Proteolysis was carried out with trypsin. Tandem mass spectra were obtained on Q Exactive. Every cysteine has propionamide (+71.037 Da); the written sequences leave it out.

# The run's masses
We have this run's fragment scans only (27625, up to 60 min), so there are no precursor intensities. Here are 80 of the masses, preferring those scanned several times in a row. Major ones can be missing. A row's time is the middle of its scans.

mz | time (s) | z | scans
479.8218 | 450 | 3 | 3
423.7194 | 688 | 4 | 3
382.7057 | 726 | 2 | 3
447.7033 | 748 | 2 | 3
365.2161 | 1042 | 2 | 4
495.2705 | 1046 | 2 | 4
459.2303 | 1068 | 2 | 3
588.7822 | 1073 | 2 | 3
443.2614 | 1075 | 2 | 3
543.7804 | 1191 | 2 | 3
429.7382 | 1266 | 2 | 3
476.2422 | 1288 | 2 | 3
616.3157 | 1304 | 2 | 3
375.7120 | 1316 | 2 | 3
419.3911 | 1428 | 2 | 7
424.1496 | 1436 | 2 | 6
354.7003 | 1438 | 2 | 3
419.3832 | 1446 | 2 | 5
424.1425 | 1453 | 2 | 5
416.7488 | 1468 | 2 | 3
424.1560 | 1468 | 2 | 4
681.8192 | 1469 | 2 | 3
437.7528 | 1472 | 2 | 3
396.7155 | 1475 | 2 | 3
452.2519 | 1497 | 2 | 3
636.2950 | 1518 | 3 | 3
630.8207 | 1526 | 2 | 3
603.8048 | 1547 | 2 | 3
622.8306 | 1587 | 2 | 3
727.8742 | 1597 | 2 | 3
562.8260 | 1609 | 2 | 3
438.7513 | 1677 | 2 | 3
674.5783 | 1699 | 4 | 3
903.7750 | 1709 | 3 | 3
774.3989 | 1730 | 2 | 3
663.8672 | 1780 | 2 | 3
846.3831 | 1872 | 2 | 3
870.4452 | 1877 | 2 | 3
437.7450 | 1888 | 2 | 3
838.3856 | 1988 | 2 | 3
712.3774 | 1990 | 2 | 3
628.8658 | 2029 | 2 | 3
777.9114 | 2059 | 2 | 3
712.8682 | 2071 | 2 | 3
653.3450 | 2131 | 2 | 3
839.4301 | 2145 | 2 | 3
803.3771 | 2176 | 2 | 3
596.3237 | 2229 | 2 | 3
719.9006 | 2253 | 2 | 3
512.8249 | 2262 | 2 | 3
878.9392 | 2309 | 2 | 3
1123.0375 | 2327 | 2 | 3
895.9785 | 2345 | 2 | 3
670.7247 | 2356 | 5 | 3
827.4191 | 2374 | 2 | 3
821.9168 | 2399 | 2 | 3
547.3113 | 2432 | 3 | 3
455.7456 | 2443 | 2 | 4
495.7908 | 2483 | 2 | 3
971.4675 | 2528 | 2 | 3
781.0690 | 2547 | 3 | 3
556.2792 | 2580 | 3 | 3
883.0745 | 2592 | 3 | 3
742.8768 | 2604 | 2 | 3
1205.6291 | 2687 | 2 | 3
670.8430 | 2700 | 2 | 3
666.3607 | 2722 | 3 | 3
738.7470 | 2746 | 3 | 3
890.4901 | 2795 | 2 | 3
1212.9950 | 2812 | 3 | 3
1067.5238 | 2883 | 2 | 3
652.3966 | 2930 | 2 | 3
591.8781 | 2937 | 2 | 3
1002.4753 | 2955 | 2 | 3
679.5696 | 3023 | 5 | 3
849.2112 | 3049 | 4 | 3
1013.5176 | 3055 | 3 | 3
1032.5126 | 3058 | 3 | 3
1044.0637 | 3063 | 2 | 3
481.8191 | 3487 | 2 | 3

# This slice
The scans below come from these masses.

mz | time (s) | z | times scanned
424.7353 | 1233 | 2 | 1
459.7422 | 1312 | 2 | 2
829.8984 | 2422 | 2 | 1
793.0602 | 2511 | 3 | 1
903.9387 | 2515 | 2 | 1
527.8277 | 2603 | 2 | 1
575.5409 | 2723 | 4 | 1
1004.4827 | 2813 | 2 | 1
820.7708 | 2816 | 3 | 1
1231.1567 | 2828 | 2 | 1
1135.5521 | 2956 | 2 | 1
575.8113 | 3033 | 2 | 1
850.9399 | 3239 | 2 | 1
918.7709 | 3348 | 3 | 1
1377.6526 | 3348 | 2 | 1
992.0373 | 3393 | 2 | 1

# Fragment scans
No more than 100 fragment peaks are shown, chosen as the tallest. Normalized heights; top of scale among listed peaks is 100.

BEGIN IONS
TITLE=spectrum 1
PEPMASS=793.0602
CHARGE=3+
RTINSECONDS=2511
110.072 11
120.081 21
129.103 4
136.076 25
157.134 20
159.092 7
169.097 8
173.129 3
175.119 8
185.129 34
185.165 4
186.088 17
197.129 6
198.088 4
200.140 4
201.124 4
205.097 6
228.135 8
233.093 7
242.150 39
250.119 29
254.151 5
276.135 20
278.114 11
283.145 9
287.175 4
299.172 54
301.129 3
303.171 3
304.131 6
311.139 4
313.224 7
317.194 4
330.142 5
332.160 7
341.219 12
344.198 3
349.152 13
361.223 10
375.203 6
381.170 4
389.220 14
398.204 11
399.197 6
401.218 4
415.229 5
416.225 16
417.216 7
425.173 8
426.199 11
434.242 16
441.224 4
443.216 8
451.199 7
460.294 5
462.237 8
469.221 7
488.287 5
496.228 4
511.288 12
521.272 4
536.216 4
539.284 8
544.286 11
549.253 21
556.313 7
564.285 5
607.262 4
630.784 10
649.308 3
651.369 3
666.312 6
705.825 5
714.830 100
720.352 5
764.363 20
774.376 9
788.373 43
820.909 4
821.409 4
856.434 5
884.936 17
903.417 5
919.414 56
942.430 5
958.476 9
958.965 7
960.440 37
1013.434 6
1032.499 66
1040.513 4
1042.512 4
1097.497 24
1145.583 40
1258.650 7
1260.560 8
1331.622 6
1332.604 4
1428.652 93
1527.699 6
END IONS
Potential peptides:
* IANYFGALVPAYHGETEQPSGR | very high, 99%
Fragment annotation:
y1: 175.119
y4: 416.225
y5: 544.286
y7: 774.376
y8: 903.417
y9: 960.440
y10: 1097.497
y10²⁺: 549.253
y11: 1260.560
y11²⁺: 630.784
y13: 1428.652
y13²⁺: 714.830
y14²⁺: 764.363
y15²⁺: 820.909
y16²⁺: 856.434
y17²⁺: 884.936
y18²⁺: 958.476
b2: 185.129
b3: 299.172
b4: 462.237
y4-NH3: 399.197
y9-H2O: 942.430
y13-H2O²⁺: 705.825
a2: 157.134
a4: 434.242
int PA: 169.097
int AN: 186.088
int VP: 197.129
int FG: 205.097
int GAL: 242.150
int NY-CO: 250.119
int FGA: 276.135
int NY: 278.114
int YF-CO: 283.145
int YH: 301.129
int YF: 311.139
int PAY: 332.160
int GALV: 341.219
int ANY: 349.152
int FGAL: 389.220
int PAYH: 469.221
imm(H): 110.072
imm(F): 120.081
imm(Y): 136.076
y15²⁺+i: 821.409

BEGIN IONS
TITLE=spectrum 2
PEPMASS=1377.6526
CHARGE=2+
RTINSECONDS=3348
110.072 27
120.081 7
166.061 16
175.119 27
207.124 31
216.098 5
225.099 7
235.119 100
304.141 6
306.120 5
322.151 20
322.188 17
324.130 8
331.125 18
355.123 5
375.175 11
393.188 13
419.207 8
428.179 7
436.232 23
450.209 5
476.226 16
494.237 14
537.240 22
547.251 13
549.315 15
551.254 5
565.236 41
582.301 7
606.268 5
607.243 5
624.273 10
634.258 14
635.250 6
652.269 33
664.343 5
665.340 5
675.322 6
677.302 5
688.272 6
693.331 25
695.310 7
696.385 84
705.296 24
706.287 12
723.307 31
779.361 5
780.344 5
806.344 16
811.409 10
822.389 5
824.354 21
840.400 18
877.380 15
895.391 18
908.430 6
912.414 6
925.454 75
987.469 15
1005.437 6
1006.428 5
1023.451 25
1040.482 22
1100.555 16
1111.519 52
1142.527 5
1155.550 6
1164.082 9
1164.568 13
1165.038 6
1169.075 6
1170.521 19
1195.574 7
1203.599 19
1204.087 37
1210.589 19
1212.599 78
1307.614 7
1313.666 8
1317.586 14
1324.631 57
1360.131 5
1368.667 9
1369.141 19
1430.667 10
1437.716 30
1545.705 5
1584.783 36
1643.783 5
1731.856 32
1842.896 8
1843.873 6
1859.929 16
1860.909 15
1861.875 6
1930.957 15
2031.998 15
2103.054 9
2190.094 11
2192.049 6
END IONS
Potential peptides:
* TNDPHSATAQFFINVADNDFLNFR | very high, 99%
Fragment annotation:
y1: 175.119
y2: 322.188
y3: 436.232
y4: 549.315
y5: 696.385
y6: 811.409
y7: 925.454
y8: 1040.482
y9: 1111.519
y10: 1210.589
y11: 1324.631
y12: 1437.716
y13: 1584.783
y14: 1731.856
y16: 1930.957
y17: 2031.998
y21²⁺: 1212.599
b2: 216.098
b3: 331.125
b4: 428.179
b5: 565.236
b6: 652.269
b7: 723.307
b8: 824.354
b9: 895.391
b10: 1023.451
b11: 1170.521
b12: 1317.586
b13: 1430.667
b15: 1643.783
b15²⁺: 822.389
y3-NH3: 419.207
y7-NH3: 908.430
y11-NH3: 1307.614
y15-NH3: 1842.896
y20-NH3²⁺: 1155.550
y21-NH3²⁺: 1204.087
b6-H2O: 634.258
b7-H2O: 705.296
b7-NH3: 706.287
b8-H2O: 806.344
b9-H2O: 877.380
b10-H2O: 1005.437
b10-NH3: 1006.428
a5: 537.240
a6: 624.273
a7: 695.310
a11: 1142.527
p-NH3²⁺: 1369.141
int PH-CO: 207.124
int HS: 225.099
int PH: 235.119
int PHS-H2O: 304.141
int PHS: 322.151
int PHSA: 393.188
int AQFF: 494.237
imm(H): 110.072
imm(F): 120.081

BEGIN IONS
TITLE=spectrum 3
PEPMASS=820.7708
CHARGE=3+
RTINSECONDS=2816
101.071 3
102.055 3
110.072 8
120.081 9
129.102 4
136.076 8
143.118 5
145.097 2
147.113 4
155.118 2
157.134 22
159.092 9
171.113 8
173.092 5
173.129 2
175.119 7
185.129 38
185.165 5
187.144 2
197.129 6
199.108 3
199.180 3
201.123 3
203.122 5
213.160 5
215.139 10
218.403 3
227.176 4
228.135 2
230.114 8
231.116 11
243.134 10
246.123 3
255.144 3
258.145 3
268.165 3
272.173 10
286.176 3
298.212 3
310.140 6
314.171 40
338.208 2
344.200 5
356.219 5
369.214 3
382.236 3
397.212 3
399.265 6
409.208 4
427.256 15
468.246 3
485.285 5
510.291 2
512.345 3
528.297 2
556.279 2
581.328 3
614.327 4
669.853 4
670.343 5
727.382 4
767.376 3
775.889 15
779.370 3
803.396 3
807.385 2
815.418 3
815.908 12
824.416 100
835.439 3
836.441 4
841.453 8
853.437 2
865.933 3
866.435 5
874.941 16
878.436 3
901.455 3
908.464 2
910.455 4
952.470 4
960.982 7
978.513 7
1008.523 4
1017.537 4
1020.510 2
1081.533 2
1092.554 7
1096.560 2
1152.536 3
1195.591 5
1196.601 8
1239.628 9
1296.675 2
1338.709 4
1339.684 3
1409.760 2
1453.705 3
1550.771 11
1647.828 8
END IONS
Potential peptides:
* ALEILTATPPDVFNHNLENVPR | low, 50%
* ALEIITATPPDVFNHNLENVPR | low, 50%
The I/L forms fit the peaks equally well.
Fragment annotation, assuming the first:
y1: 175.119
y2: 272.173
y4: 485.285
y5: 614.327
y7: 841.453
y8: 978.513
y9: 1092.554
y10: 1239.628
y11²⁺: 669.853
y13: 1550.771
y13²⁺: 775.889
y14: 1647.828
y14²⁺: 824.416
y15²⁺: 874.941
y16²⁺: 910.455
y17²⁺: 960.982
b2: 185.129
b3: 314.171
b4: 427.256
y2-NH3: 255.144
y13-NH3²⁺: 767.376
y14-H2O²⁺: 815.418
y14-NH3²⁺: 815.908
y15-H2O²⁺: 865.933
y15-NH3²⁺: 866.435
y16-H2O²⁺: 901.455
y17-NH3²⁺: 952.470
y18-H2O²⁺: 1008.523
a2: 157.134
a3: 286.176
int TA-CO: 145.097
int TP-CO: 171.113
int TA: 173.092
int LT-CO: 187.144
int VP: 197.129
int TP: 199.108
int IL-CO: 199.180
int LT: 215.139
int IL: 227.176
int NL: 228.135
int LE: 243.134
int PPD: 310.140
int LEI-H2O: 338.208
int LEI: 356.219
int PPDV: 409.208
int PPDVF: 556.279
imm(E): 102.055
imm(H): 110.072
imm(F): 120.081

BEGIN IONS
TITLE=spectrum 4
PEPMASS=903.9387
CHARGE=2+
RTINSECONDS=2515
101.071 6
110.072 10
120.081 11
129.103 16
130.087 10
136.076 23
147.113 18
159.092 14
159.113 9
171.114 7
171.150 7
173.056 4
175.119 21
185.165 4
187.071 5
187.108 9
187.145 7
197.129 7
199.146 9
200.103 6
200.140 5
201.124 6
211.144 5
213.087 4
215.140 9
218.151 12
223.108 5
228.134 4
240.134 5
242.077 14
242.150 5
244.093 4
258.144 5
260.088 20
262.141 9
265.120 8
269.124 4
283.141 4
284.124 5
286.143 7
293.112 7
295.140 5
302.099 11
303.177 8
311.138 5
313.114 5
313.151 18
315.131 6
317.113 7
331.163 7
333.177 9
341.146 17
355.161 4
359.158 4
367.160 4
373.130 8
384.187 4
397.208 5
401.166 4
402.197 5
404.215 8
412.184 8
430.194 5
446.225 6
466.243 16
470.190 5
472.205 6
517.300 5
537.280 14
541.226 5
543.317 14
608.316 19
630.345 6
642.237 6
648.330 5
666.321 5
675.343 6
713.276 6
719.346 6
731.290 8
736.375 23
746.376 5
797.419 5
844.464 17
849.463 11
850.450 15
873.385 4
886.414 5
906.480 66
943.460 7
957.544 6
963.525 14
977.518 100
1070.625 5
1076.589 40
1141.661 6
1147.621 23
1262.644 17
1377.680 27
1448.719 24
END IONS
Potential peptides:
* GDSVADDAVAGLQAAYQR | very high, 99%
Fragment annotation:
y1: 175.119
y2: 303.177
y3: 466.243
y4: 537.280
y5: 608.316
y6: 736.375
y7: 849.463
y8: 906.480
y9: 977.518
y10: 1076.589
y11: 1147.621
y12: 1262.644
y13: 1377.680
y14: 1448.719
b2: 173.056
b3: 260.088
b4: 359.158
b5: 430.194
b8: 731.290
y6-NH3: 719.346
b3-H2O: 242.077
b4-H2O: 341.146
b5-H2O: 412.184
b7-H2O: 642.237
b8-H2O: 713.276
a4: 331.163
a5: 402.197
int SV-CO: 159.113
int VA: 171.114
int AD: 187.071
int SV: 187.108
int QA: 200.103
int VAG: 228.134
int SVA-H2O: 240.134
int LQ: 242.150
int SVA: 258.144
int VAD: 286.143
int ADD: 302.099
int VADD: 401.166
imm(Q): 101.071
imm(Y): 136.076

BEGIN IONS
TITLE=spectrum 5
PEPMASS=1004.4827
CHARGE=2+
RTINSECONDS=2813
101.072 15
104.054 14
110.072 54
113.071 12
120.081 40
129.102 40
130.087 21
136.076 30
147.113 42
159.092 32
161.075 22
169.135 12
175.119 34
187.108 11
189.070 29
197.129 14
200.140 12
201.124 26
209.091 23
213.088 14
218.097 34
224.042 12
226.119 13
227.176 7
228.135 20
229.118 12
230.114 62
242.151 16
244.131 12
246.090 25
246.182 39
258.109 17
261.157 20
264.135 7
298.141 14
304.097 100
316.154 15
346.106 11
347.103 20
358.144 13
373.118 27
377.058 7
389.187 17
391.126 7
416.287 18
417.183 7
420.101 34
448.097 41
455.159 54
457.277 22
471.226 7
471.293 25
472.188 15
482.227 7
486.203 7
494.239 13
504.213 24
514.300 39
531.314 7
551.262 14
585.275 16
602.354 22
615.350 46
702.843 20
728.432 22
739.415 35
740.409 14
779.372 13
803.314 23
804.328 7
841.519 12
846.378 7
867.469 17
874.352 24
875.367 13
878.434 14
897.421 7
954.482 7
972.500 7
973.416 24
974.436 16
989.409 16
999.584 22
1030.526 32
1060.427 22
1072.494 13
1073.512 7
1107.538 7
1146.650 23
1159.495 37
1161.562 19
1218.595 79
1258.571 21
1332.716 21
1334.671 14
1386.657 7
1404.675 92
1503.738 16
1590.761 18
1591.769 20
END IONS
Potential peptides:
* GMDLSVWGMYQHADAVVK selected as M+1 | very high, 99%
Fragment annotation:
y1: 147.113
y2: 246.182
y4: 416.287
y5: 531.314
y6: 602.354
y7: 739.415
y8: 867.469
y9: 1030.526
y11: 1218.595
y12: 1404.675
y12²⁺: 702.843
y13: 1503.738
y14: 1590.761
b2: 189.070
b3: 304.097
b4: 417.183
b5: 504.213
b8: 846.378
y1-H2O: 129.102
y1-NH3: 130.087
y12-H2O: 1386.657
b5-H2O: 486.203
b6-H2O: 585.275
a2: 161.075
a4: 389.187
int ADA: 258.109
imm(Q): 101.072
imm(M): 104.054
imm(H): 110.072
imm(Y): 136.076
imm(W): 159.092
y14+i: 1591.769

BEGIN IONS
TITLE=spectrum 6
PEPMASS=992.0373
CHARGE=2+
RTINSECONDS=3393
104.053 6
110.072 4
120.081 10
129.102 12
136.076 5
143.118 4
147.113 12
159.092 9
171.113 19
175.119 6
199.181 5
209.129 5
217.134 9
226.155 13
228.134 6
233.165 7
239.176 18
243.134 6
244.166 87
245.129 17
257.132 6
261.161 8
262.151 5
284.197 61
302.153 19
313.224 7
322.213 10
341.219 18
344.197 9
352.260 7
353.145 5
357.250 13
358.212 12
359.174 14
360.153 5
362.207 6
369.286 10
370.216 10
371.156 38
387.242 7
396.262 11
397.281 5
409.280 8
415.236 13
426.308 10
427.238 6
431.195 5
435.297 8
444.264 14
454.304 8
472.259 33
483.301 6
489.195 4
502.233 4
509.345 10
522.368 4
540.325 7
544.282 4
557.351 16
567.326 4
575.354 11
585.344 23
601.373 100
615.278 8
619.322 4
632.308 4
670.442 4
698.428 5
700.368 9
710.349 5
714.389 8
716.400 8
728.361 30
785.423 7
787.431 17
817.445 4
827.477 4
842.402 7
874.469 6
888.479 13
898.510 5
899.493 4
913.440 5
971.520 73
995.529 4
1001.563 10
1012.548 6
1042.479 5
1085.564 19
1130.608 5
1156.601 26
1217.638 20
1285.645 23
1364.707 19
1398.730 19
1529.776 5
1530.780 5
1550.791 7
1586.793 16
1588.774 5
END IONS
Potential peptides:
* IGLLGMLEANPGTDPFLPK | very high, 99%
Fragment annotation:
y1: 147.113
y2: 244.166
y3: 357.250
y5: 601.373
y6: 716.400
y7: 817.445
y8: 874.469
y9: 971.520
y10: 1085.564
y11: 1156.601
y12: 1285.645
y13: 1398.730
y14: 1529.776
y15: 1586.793
b2: 171.113
b3: 284.197
b4: 397.281
b5: 454.304
b6: 585.344
b7: 698.428
b8: 827.477
b9: 898.510
b10: 1012.548
y1-H2O: 129.102
y2-H2O: 226.155
b10-NH3: 995.529
a2: 143.118
a4: 369.286
a5: 426.308
a6: 557.351
int PF-CO: 217.134
int FL-CO: 233.165
int LE: 243.134
int PF: 245.129
int FL: 261.161
int LGM: 302.153
int GLLG: 341.219
int PFL: 358.212
int DPF: 360.153
int PGTD: 371.156
int LLGM: 415.236
int GMLE: 431.195
int PGTDPF: 615.278
imm(M): 104.053
imm(F): 120.081
y14+i: 1530.780

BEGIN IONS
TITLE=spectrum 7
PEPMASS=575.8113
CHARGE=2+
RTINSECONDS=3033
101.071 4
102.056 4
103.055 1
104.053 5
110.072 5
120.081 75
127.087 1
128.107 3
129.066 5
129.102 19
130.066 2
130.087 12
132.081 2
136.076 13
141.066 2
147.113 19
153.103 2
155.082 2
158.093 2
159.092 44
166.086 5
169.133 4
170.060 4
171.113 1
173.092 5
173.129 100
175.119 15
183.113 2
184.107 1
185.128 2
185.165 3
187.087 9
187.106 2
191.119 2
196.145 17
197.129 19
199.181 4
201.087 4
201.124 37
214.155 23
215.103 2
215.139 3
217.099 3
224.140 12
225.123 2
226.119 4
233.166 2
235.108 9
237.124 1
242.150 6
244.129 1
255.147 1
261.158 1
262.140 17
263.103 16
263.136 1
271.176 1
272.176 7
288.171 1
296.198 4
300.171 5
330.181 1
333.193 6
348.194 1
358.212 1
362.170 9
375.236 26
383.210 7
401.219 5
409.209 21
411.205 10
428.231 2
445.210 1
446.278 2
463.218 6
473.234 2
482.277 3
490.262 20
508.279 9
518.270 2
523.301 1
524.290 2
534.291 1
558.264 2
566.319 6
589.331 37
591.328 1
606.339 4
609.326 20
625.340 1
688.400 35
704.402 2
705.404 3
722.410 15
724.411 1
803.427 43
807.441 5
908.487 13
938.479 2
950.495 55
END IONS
Potential peptides:
* SLFDVVDSIR | very high, 99%
Fragment annotation:
y1: 175.119
y3: 375.236
y4: 490.262
y5: 589.331
y6: 688.400
y7: 803.427
y8: 950.495
b2: 201.124
b3: 348.194
b4: 463.218
y1-NH3: 158.093
y2-NH3: 271.176
y3-NH3: 358.212
y4-NH3: 473.234
b2-H2O: 183.113
b3-H2O: 330.181
b4-H2O: 445.210
a2: 173.129
int DV-CO: 187.106
int DV: 215.103
int LF-CO: 233.166
int FD-CO: 235.108
int LF: 261.158
int FD: 263.103
int FDV: 362.170
imm(F): 120.081

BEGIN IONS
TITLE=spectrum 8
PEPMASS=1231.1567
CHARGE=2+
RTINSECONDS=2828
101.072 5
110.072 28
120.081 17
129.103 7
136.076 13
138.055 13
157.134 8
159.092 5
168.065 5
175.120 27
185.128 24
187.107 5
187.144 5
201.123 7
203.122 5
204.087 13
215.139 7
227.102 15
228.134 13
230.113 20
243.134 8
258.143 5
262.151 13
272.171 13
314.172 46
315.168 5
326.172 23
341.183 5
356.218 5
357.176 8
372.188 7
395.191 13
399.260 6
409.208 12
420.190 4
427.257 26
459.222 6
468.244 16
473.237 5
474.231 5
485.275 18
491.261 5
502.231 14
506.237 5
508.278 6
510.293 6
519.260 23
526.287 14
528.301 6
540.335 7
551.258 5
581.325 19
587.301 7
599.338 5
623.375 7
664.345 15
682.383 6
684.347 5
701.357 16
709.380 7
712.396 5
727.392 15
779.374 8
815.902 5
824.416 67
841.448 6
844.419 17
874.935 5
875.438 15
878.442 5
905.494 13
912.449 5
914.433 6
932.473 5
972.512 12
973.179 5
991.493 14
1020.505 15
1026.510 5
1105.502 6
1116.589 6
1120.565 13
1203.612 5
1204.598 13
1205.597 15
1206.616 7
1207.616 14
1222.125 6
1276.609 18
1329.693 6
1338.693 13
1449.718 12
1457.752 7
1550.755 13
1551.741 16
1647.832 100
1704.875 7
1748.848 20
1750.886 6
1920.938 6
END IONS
Potential peptides:
* ALEILTATPPDVFNHNLENVPR selected as M+1 | low, 50%
* ALEIITATPPDVFNHNLENVPR selected as M+1 | low, 50%
The I/L forms fit the peaks equally well.
Fragment annotation, assuming the first:
y1: 175.120
y2: 272.171
y4: 485.275
y7: 841.448
y11: 1338.693
y13: 1550.755
y14: 1647.832
y14²⁺: 824.416
y15: 1748.848
y15²⁺: 874.935
y17: 1920.938
b2: 185.128
b3: 314.172
b4: 427.257
b5: 540.335
y14-NH3²⁺: 815.902
b6-H2O: 623.375
a2: 157.134
a4: 399.260
p-NH3²⁺: 1222.125
int LEI: 356.218
int NLE: 357.176
int PPDV: 409.208
int PDVF: 459.222
imm(H): 110.072
imm(F): 120.081
y15²⁺+i: 875.438

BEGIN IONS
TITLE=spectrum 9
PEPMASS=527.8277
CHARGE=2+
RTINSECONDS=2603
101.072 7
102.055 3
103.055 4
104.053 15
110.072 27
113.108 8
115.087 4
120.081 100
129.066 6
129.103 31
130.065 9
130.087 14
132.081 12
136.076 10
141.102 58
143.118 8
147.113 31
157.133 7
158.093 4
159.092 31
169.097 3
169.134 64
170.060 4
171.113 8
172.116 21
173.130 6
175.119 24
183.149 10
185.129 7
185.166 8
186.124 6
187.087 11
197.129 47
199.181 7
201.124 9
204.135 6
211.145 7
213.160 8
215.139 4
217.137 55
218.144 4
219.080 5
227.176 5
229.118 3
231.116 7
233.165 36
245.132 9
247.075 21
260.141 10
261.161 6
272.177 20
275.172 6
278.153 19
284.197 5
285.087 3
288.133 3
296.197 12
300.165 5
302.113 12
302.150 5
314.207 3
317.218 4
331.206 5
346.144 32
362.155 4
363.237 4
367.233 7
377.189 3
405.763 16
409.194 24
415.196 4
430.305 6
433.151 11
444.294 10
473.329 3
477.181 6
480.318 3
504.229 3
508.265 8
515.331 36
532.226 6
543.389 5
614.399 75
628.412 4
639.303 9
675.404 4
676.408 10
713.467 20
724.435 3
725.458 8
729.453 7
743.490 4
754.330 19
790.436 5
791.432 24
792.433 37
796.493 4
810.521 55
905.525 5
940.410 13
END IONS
Potential peptides:
* MIPVVALVGR | very high, 99%
Fragment annotation:
y1: 175.119
y3: 331.206
y4: 444.294
y5: 515.331
y6: 614.399
y7: 713.467
y8: 810.521
y8²⁺: 405.763
b2: 245.132
y1-NH3: 158.093
a2: 217.137
int VAL: 284.197
int PVV: 296.197
int PVVA: 367.233
int PVVAL: 480.318
imm(M): 104.053

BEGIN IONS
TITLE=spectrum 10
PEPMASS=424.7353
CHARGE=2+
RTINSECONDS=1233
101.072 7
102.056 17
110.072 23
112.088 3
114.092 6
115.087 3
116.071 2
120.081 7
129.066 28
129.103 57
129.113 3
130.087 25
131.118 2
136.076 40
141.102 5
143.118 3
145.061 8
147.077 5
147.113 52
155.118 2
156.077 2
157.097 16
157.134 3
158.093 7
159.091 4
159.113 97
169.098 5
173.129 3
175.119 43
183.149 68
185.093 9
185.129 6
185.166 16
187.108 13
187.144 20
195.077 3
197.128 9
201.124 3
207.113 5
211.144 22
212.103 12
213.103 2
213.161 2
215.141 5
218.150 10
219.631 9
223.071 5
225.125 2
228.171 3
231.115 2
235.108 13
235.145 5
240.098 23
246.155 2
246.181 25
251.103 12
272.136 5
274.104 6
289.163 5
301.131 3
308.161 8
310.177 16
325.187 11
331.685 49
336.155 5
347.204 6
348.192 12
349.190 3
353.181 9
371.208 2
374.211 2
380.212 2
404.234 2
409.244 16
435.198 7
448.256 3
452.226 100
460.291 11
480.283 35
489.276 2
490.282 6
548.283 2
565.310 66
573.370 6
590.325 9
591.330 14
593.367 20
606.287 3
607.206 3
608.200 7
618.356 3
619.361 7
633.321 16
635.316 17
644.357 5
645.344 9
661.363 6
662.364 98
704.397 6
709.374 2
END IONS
Potential peptides:
* SVPIYNR | high, 90%
Fragment annotation:
y1: 175.119
y2: 289.163
y3: 452.226
y4: 565.310
y5: 662.364
y5²⁺: 331.685
b2: 187.108
y1-NH3: 158.093
y2-NH3: 272.136
y3-NH3: 435.198
y4-NH3: 548.283
b2-H2O: 169.098
a2: 159.113
imm(R-NH3): 112.088
imm(R): 129.113
imm(Y): 136.076

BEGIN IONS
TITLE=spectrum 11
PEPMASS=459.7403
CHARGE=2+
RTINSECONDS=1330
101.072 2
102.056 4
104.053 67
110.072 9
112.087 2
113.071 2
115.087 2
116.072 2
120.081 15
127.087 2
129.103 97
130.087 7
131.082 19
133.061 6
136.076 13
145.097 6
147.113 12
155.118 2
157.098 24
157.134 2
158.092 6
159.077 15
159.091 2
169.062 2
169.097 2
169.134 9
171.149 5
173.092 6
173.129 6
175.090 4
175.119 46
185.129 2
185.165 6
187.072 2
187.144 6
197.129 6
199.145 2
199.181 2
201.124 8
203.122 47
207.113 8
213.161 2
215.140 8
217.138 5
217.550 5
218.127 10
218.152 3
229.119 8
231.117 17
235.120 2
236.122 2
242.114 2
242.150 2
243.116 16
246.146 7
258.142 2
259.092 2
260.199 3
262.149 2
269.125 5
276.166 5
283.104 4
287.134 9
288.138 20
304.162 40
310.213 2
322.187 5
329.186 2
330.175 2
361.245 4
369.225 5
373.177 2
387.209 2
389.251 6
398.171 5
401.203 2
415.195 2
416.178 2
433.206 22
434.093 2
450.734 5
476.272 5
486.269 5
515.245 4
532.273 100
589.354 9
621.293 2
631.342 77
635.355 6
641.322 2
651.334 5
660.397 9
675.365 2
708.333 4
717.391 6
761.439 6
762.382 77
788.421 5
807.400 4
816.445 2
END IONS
Potential peptides:
* GVMVVEER | very high, 99%
Fragment annotation:
y1: 175.119
y2: 304.162
y3: 433.206
y4: 532.273
y5: 631.342
y6: 762.382
b2: 157.098
b3: 288.138
b4: 387.209
y1-NH3: 158.092
y2-NH3: 287.134
y3-H2O: 415.195
y3-NH3: 416.178
y4-NH3: 515.245
y6-NH3²⁺: 373.177
a2: 129.103
p-H2O²⁺: 450.734
int VV-CO: 171.149
int VV: 199.145
int VE-CO: 201.124
int VM-CO: 203.122
int VE: 229.119
int VM: 231.117
int EE: 259.092
imm(E): 102.056
imm(M): 104.053
imm(R-NH3): 112.087

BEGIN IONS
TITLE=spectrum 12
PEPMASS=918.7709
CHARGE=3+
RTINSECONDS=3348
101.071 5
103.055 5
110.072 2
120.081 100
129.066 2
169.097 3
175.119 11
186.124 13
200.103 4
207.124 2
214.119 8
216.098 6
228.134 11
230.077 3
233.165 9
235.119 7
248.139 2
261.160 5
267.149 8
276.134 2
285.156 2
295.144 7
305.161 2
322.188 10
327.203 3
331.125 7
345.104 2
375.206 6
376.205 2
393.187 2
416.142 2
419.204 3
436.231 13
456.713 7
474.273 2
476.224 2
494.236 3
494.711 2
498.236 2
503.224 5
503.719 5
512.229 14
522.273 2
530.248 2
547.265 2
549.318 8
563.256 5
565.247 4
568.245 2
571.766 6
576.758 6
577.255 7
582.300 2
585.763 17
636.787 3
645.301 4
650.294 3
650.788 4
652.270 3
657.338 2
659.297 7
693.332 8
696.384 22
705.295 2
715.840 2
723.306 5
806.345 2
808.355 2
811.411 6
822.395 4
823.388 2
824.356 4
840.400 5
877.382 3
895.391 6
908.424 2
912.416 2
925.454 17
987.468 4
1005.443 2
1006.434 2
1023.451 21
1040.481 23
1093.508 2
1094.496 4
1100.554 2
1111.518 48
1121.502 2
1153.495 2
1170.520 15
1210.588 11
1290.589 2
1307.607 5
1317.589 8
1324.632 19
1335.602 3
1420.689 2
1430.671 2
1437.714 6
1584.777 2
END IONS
The same neutral mass as scan 2, in a different charge state and at about the same time. Shared peaks include that scan's y6, y7, y8, y9, y10, y11, y12 and y13.
Potential peptides:
* TNDPHSATAQFFINVADNDFLNFR | very high, 99%
Fragment annotation:
y1: 175.119
y2: 322.188
y3: 436.231
y4: 549.318
y5: 696.384
y6: 811.411
y7: 925.454
y8: 1040.481
y9: 1111.518
y10: 1210.588
y11: 1324.632
y12: 1437.714
y13: 1584.777
b2: 216.098
b3: 331.125
b6: 652.270
b7: 723.306
b8: 824.356
b9: 895.391
b10: 1023.451
b10²⁺: 512.229
b11: 1170.520
b11²⁺: 585.763
b12: 1317.589
b12²⁺: 659.297
b13: 1430.671
b13²⁺: 715.840
b15²⁺: 822.395
b23²⁺: 1290.589
y2-NH3: 305.161
y3-NH3: 419.204
y7-NH3: 908.424
y9-H2O: 1093.508
y9-NH3: 1094.496
y11-NH3: 1307.607
y12-NH3: 1420.689
b7-H2O: 705.295
b8-H2O: 806.345
b9-H2O: 877.382
b10-H2O: 1005.443
b10-H2O²⁺: 503.224
b10-NH3²⁺: 503.719
b11-NH3: 1153.495
b11-H2O²⁺: 576.758
b11-NH3²⁺: 577.255
b12-H2O²⁺: 650.294
b12-NH3²⁺: 650.788
int NV-CO: 186.124
int AQ: 200.103
int PH-CO: 207.124
int NV: 214.119
int IN: 228.134
int ND: 230.077
int FI-CO: 233.165
int PH: 235.119
int QF-CO: 248.139
int FI: 261.160
int FF-CO: 267.149
int QF: 276.134
int NVA: 285.156
int FF: 295.144
int INV: 327.203
int DND: 345.104
int FIN: 375.206
int PHSA: 393.187
int ADND: 416.142
int FINV: 474.273
int PHSAT: 494.236
int FFIN: 522.273
imm(Q): 101.071
imm(H): 110.072
imm(F): 120.081

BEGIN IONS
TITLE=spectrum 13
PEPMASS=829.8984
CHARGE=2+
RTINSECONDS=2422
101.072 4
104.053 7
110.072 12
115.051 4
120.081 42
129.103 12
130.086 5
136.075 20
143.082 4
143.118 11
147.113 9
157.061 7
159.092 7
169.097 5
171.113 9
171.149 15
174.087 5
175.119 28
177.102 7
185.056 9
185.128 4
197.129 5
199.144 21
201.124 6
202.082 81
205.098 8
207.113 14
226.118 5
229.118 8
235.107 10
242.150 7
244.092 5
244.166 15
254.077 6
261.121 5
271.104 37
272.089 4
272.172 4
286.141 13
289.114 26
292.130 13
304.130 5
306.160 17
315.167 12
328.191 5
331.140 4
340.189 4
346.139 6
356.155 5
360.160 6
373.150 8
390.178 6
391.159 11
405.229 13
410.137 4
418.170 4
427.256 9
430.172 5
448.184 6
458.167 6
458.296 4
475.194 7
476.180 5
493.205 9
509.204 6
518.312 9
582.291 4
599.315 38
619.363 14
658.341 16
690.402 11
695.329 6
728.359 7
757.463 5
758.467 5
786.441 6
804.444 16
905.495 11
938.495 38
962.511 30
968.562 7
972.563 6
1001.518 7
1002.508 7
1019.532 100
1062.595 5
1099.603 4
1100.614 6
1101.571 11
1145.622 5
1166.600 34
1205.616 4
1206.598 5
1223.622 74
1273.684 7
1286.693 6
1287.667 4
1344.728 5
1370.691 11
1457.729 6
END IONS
Potential peptides:
* SNSFGFGGTNATLVMR | very high, 99%
Fragment annotation:
y1: 175.119
y2: 306.160
y3: 405.229
y4: 518.312
y5: 619.363
y6: 690.402
y7: 804.444
y8: 905.495
y9: 962.511
y10: 1019.532
y11: 1166.600
y12: 1223.622
y13: 1370.691
y14: 1457.729
b2: 202.082
b3: 289.114
b5: 493.205
y10-H2O: 1001.518
y10-NH3: 1002.508
y12-H2O: 1205.616
y12-NH3: 1206.598
b2-NH3: 185.056
b3-H2O: 271.104
b3-NH3: 272.089
b4-H2O: 418.170
b5-H2O: 475.194
b5-NH3: 476.180
a2: 174.087
a3: 261.121
int GG: 115.051
int FG-CO: 177.102
int FG: 205.098
int SF-CO: 207.113
int SF: 235.107
int SFG: 292.130
imm(M): 104.053
imm(F): 120.081

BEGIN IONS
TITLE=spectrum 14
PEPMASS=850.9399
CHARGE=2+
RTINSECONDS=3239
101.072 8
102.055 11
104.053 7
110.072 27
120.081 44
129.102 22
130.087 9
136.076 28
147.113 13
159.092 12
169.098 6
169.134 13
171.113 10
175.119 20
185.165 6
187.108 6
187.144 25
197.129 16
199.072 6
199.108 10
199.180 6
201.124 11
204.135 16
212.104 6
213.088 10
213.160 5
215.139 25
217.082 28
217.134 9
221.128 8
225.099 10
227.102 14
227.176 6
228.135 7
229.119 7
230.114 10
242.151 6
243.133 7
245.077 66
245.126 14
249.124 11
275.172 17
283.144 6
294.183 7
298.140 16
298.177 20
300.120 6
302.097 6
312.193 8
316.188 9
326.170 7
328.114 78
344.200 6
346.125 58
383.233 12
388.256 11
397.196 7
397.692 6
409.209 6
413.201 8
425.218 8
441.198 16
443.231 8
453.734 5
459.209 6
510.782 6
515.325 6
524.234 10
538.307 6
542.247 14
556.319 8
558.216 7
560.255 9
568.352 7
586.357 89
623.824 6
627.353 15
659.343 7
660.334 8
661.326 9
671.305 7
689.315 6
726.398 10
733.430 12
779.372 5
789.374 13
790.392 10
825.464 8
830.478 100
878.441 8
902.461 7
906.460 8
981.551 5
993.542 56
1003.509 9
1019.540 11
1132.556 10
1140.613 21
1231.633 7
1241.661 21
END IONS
Potential peptides:
* DETLTFYPFPTLAGK selected as M+1 | very high, 99%
Fragment annotation:
y1: 147.113
y2: 204.135
y3: 275.172
y4: 388.256
y6: 586.357
y7: 733.430
y8: 830.478
y9: 993.542
y10: 1140.613
y11: 1241.661
b2: 245.077
b3: 346.125
b4: 459.209
b5: 560.255
y1-H2O: 129.102
y1-NH3: 130.087
y2-NH3: 187.108
b3-H2O: 328.114
b4-H2O: 441.198
b5-H2O: 542.247
b6-H2O: 689.315
a2: 217.082
int PT-CO: 171.113
int TL-CO: 187.144
int TL-H2O: 197.129
int PT: 199.108
int TL: 215.139
int TF-CO: 221.128
int LAG: 242.151
int TF: 249.124
int PTL-H2O: 294.183
int TLT-H2O: 298.177
int PTL: 312.193
int TLT: 316.188
int PFPT: 443.231
int PFPTLA: 627.353
imm(E): 102.055
imm(F): 120.081
imm(Y): 136.076

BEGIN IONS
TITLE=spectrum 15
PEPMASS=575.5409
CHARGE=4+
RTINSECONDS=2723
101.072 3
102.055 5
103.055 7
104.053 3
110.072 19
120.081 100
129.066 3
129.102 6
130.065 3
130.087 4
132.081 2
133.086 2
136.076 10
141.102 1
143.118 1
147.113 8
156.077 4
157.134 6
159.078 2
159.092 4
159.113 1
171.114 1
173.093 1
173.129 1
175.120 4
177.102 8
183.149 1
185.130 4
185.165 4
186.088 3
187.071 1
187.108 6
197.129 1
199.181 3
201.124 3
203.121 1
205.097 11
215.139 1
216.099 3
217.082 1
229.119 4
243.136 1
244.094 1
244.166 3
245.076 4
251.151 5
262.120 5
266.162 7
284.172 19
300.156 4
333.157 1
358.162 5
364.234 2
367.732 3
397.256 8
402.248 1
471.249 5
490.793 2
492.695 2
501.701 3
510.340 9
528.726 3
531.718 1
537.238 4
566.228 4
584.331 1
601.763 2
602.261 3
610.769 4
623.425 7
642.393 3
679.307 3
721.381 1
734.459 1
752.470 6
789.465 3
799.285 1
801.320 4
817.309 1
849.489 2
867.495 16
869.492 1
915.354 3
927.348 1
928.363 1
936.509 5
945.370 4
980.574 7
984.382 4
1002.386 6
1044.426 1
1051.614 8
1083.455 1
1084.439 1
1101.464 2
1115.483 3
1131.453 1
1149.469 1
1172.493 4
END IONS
Potential peptides:
* FGGADSEHFNSVALDEILLHK | very high, 99%
Fragment annotation:
y1: 147.113
y2: 284.172
y3: 397.256
y4: 510.340
y5: 623.425
y6: 752.470
y7: 867.495
y8: 980.574
y8²⁺: 490.793
y9: 1051.614
b2: 205.097
b3: 262.120
b4: 333.157
b8: 801.320
b10²⁺: 531.718
b11: 1149.469
y1-H2O: 129.102
y1-NH3: 130.087
y2-H2O: 266.162
y6-H2O: 734.459
y6-H2O²⁺: 367.732
y7-H2O: 849.489
b10-H2O: 1044.426
b11-H2O: 1131.453
b11-H2O²⁺: 566.228
a2: 177.102
int GA-CO: 101.072
int GA: 129.066
int VA-CO: 143.118
int AL-CO: 157.134
int AD-CO: 159.078
int SV-CO: 159.113
int VA: 171.114
int AL: 185.130
int GGA: 186.088
int AD: 187.071
int SV: 187.108
int LD-CO: 201.124
int EI-CO: 215.139
int SE: 217.082
int LD: 229.119
int EI: 243.136
int GAD: 244.094
int DE: 245.076
int LH: 251.151
int ALD: 300.156
int LDE: 358.162
int LLH: 364.234
int LDEI: 471.249
imm(E): 102.055
imm(H): 110.072
imm(F): 120.081

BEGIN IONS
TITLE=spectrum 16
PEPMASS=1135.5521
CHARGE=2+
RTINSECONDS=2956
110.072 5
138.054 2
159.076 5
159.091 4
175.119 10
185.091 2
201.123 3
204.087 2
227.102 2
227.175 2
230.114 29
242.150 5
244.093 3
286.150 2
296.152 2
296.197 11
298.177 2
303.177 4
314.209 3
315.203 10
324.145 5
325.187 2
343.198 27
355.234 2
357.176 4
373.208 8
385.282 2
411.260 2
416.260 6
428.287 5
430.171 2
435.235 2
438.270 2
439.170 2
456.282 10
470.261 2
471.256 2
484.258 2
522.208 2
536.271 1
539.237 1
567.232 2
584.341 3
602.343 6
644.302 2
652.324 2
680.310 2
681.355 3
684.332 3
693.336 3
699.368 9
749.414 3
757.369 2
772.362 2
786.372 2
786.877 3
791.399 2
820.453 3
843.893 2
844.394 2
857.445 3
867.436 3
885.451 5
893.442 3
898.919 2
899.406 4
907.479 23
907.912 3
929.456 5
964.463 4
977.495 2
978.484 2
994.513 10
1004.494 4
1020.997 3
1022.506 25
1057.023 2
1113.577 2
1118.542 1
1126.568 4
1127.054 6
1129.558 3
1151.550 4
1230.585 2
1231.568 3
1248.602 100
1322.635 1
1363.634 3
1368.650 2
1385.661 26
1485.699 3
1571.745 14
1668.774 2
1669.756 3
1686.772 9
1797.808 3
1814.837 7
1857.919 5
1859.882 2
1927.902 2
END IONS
Potential peptides:
* TGALIQDWHPEDSAFWLQR | very high, 99%
Fragment annotation:
y1: 175.119
y2: 303.177
y3: 416.260
y4: 602.343
y5: 749.414
y6: 820.453
y7: 907.479
y9: 1151.550
y11: 1385.661
y11²⁺: 693.336
y12: 1571.745
y12²⁺: 786.372
y13: 1686.772
y13²⁺: 843.893
y14: 1814.837
y14²⁺: 907.912
y15: 1927.902
y15²⁺: 964.463
y16²⁺: 1020.997
b2: 159.076
b3: 230.114
b4: 343.198
b5: 456.282
b6: 584.341
b7: 699.368
b8: 885.451
b9: 1022.506
b11: 1248.602
b12: 1363.634
b15: 1668.774
y2-NH3: 286.150
y11-NH3: 1368.650
y11-H2O²⁺: 684.332
y13-NH3: 1669.756
y14-NH3: 1797.808
y14-H2O²⁺: 898.919
y14-NH3²⁺: 899.406
b4-H2O: 325.187
b5-H2O: 438.270
b7-H2O: 681.355
b8-H2O: 867.436
b9-H2O: 1004.494
b11-H2O: 1230.585
b11-NH3: 1231.568
a4: 315.203
a5: 428.287
a9: 994.513
p-H2O²⁺: 1126.568
p-NH3²⁺: 1127.054
int PE: 227.102
int LI: 227.175
int IQ: 242.150
int QD: 244.093
int WH-CO: 296.152
int WH: 324.145
int LIQ: 355.234
int IQD: 357.176
int QDW: 430.171
int DWH: 439.170
int LIQD: 470.261
int QDWH: 567.232
imm(H): 110.072
imm(W): 159.091
y12²⁺+i: 786.877
y13²⁺+i: 844.394

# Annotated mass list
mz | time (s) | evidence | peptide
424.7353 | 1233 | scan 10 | SVPIYNR
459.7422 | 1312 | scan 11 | GVMVVEER
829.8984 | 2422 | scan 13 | SNSFGFGGTNATLVMR
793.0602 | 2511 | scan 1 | IANYFGALVPAYHGETEQPSGR
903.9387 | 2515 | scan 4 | GDSVADDAVAGLQAAYQR
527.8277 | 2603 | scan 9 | MIPVVALVGR
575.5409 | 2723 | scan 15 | FGGADSEHFNSVALDEILLHK
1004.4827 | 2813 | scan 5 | GMDLSVWGMYQHADAVVK selected as M+1
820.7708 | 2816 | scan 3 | ALEILTATPPDVFNHNLENVPR (I or L uncertain)
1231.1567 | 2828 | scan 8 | ALEILTATPPDVFNHNLENVPR selected as M+1 (I or L uncertain)
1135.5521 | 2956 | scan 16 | TGALIQDWHPEDSAFWLQR
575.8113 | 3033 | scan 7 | SLFDVVDSIR
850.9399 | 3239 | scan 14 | DETLTFYPFPTLAGK selected as M+1
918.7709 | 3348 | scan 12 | TNDPHSATAQFFINVADNDFLNFR
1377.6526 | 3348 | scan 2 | TNDPHSATAQFFINVADNDFLNFR
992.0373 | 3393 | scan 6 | IGLLGMLEANPGTDPFLPK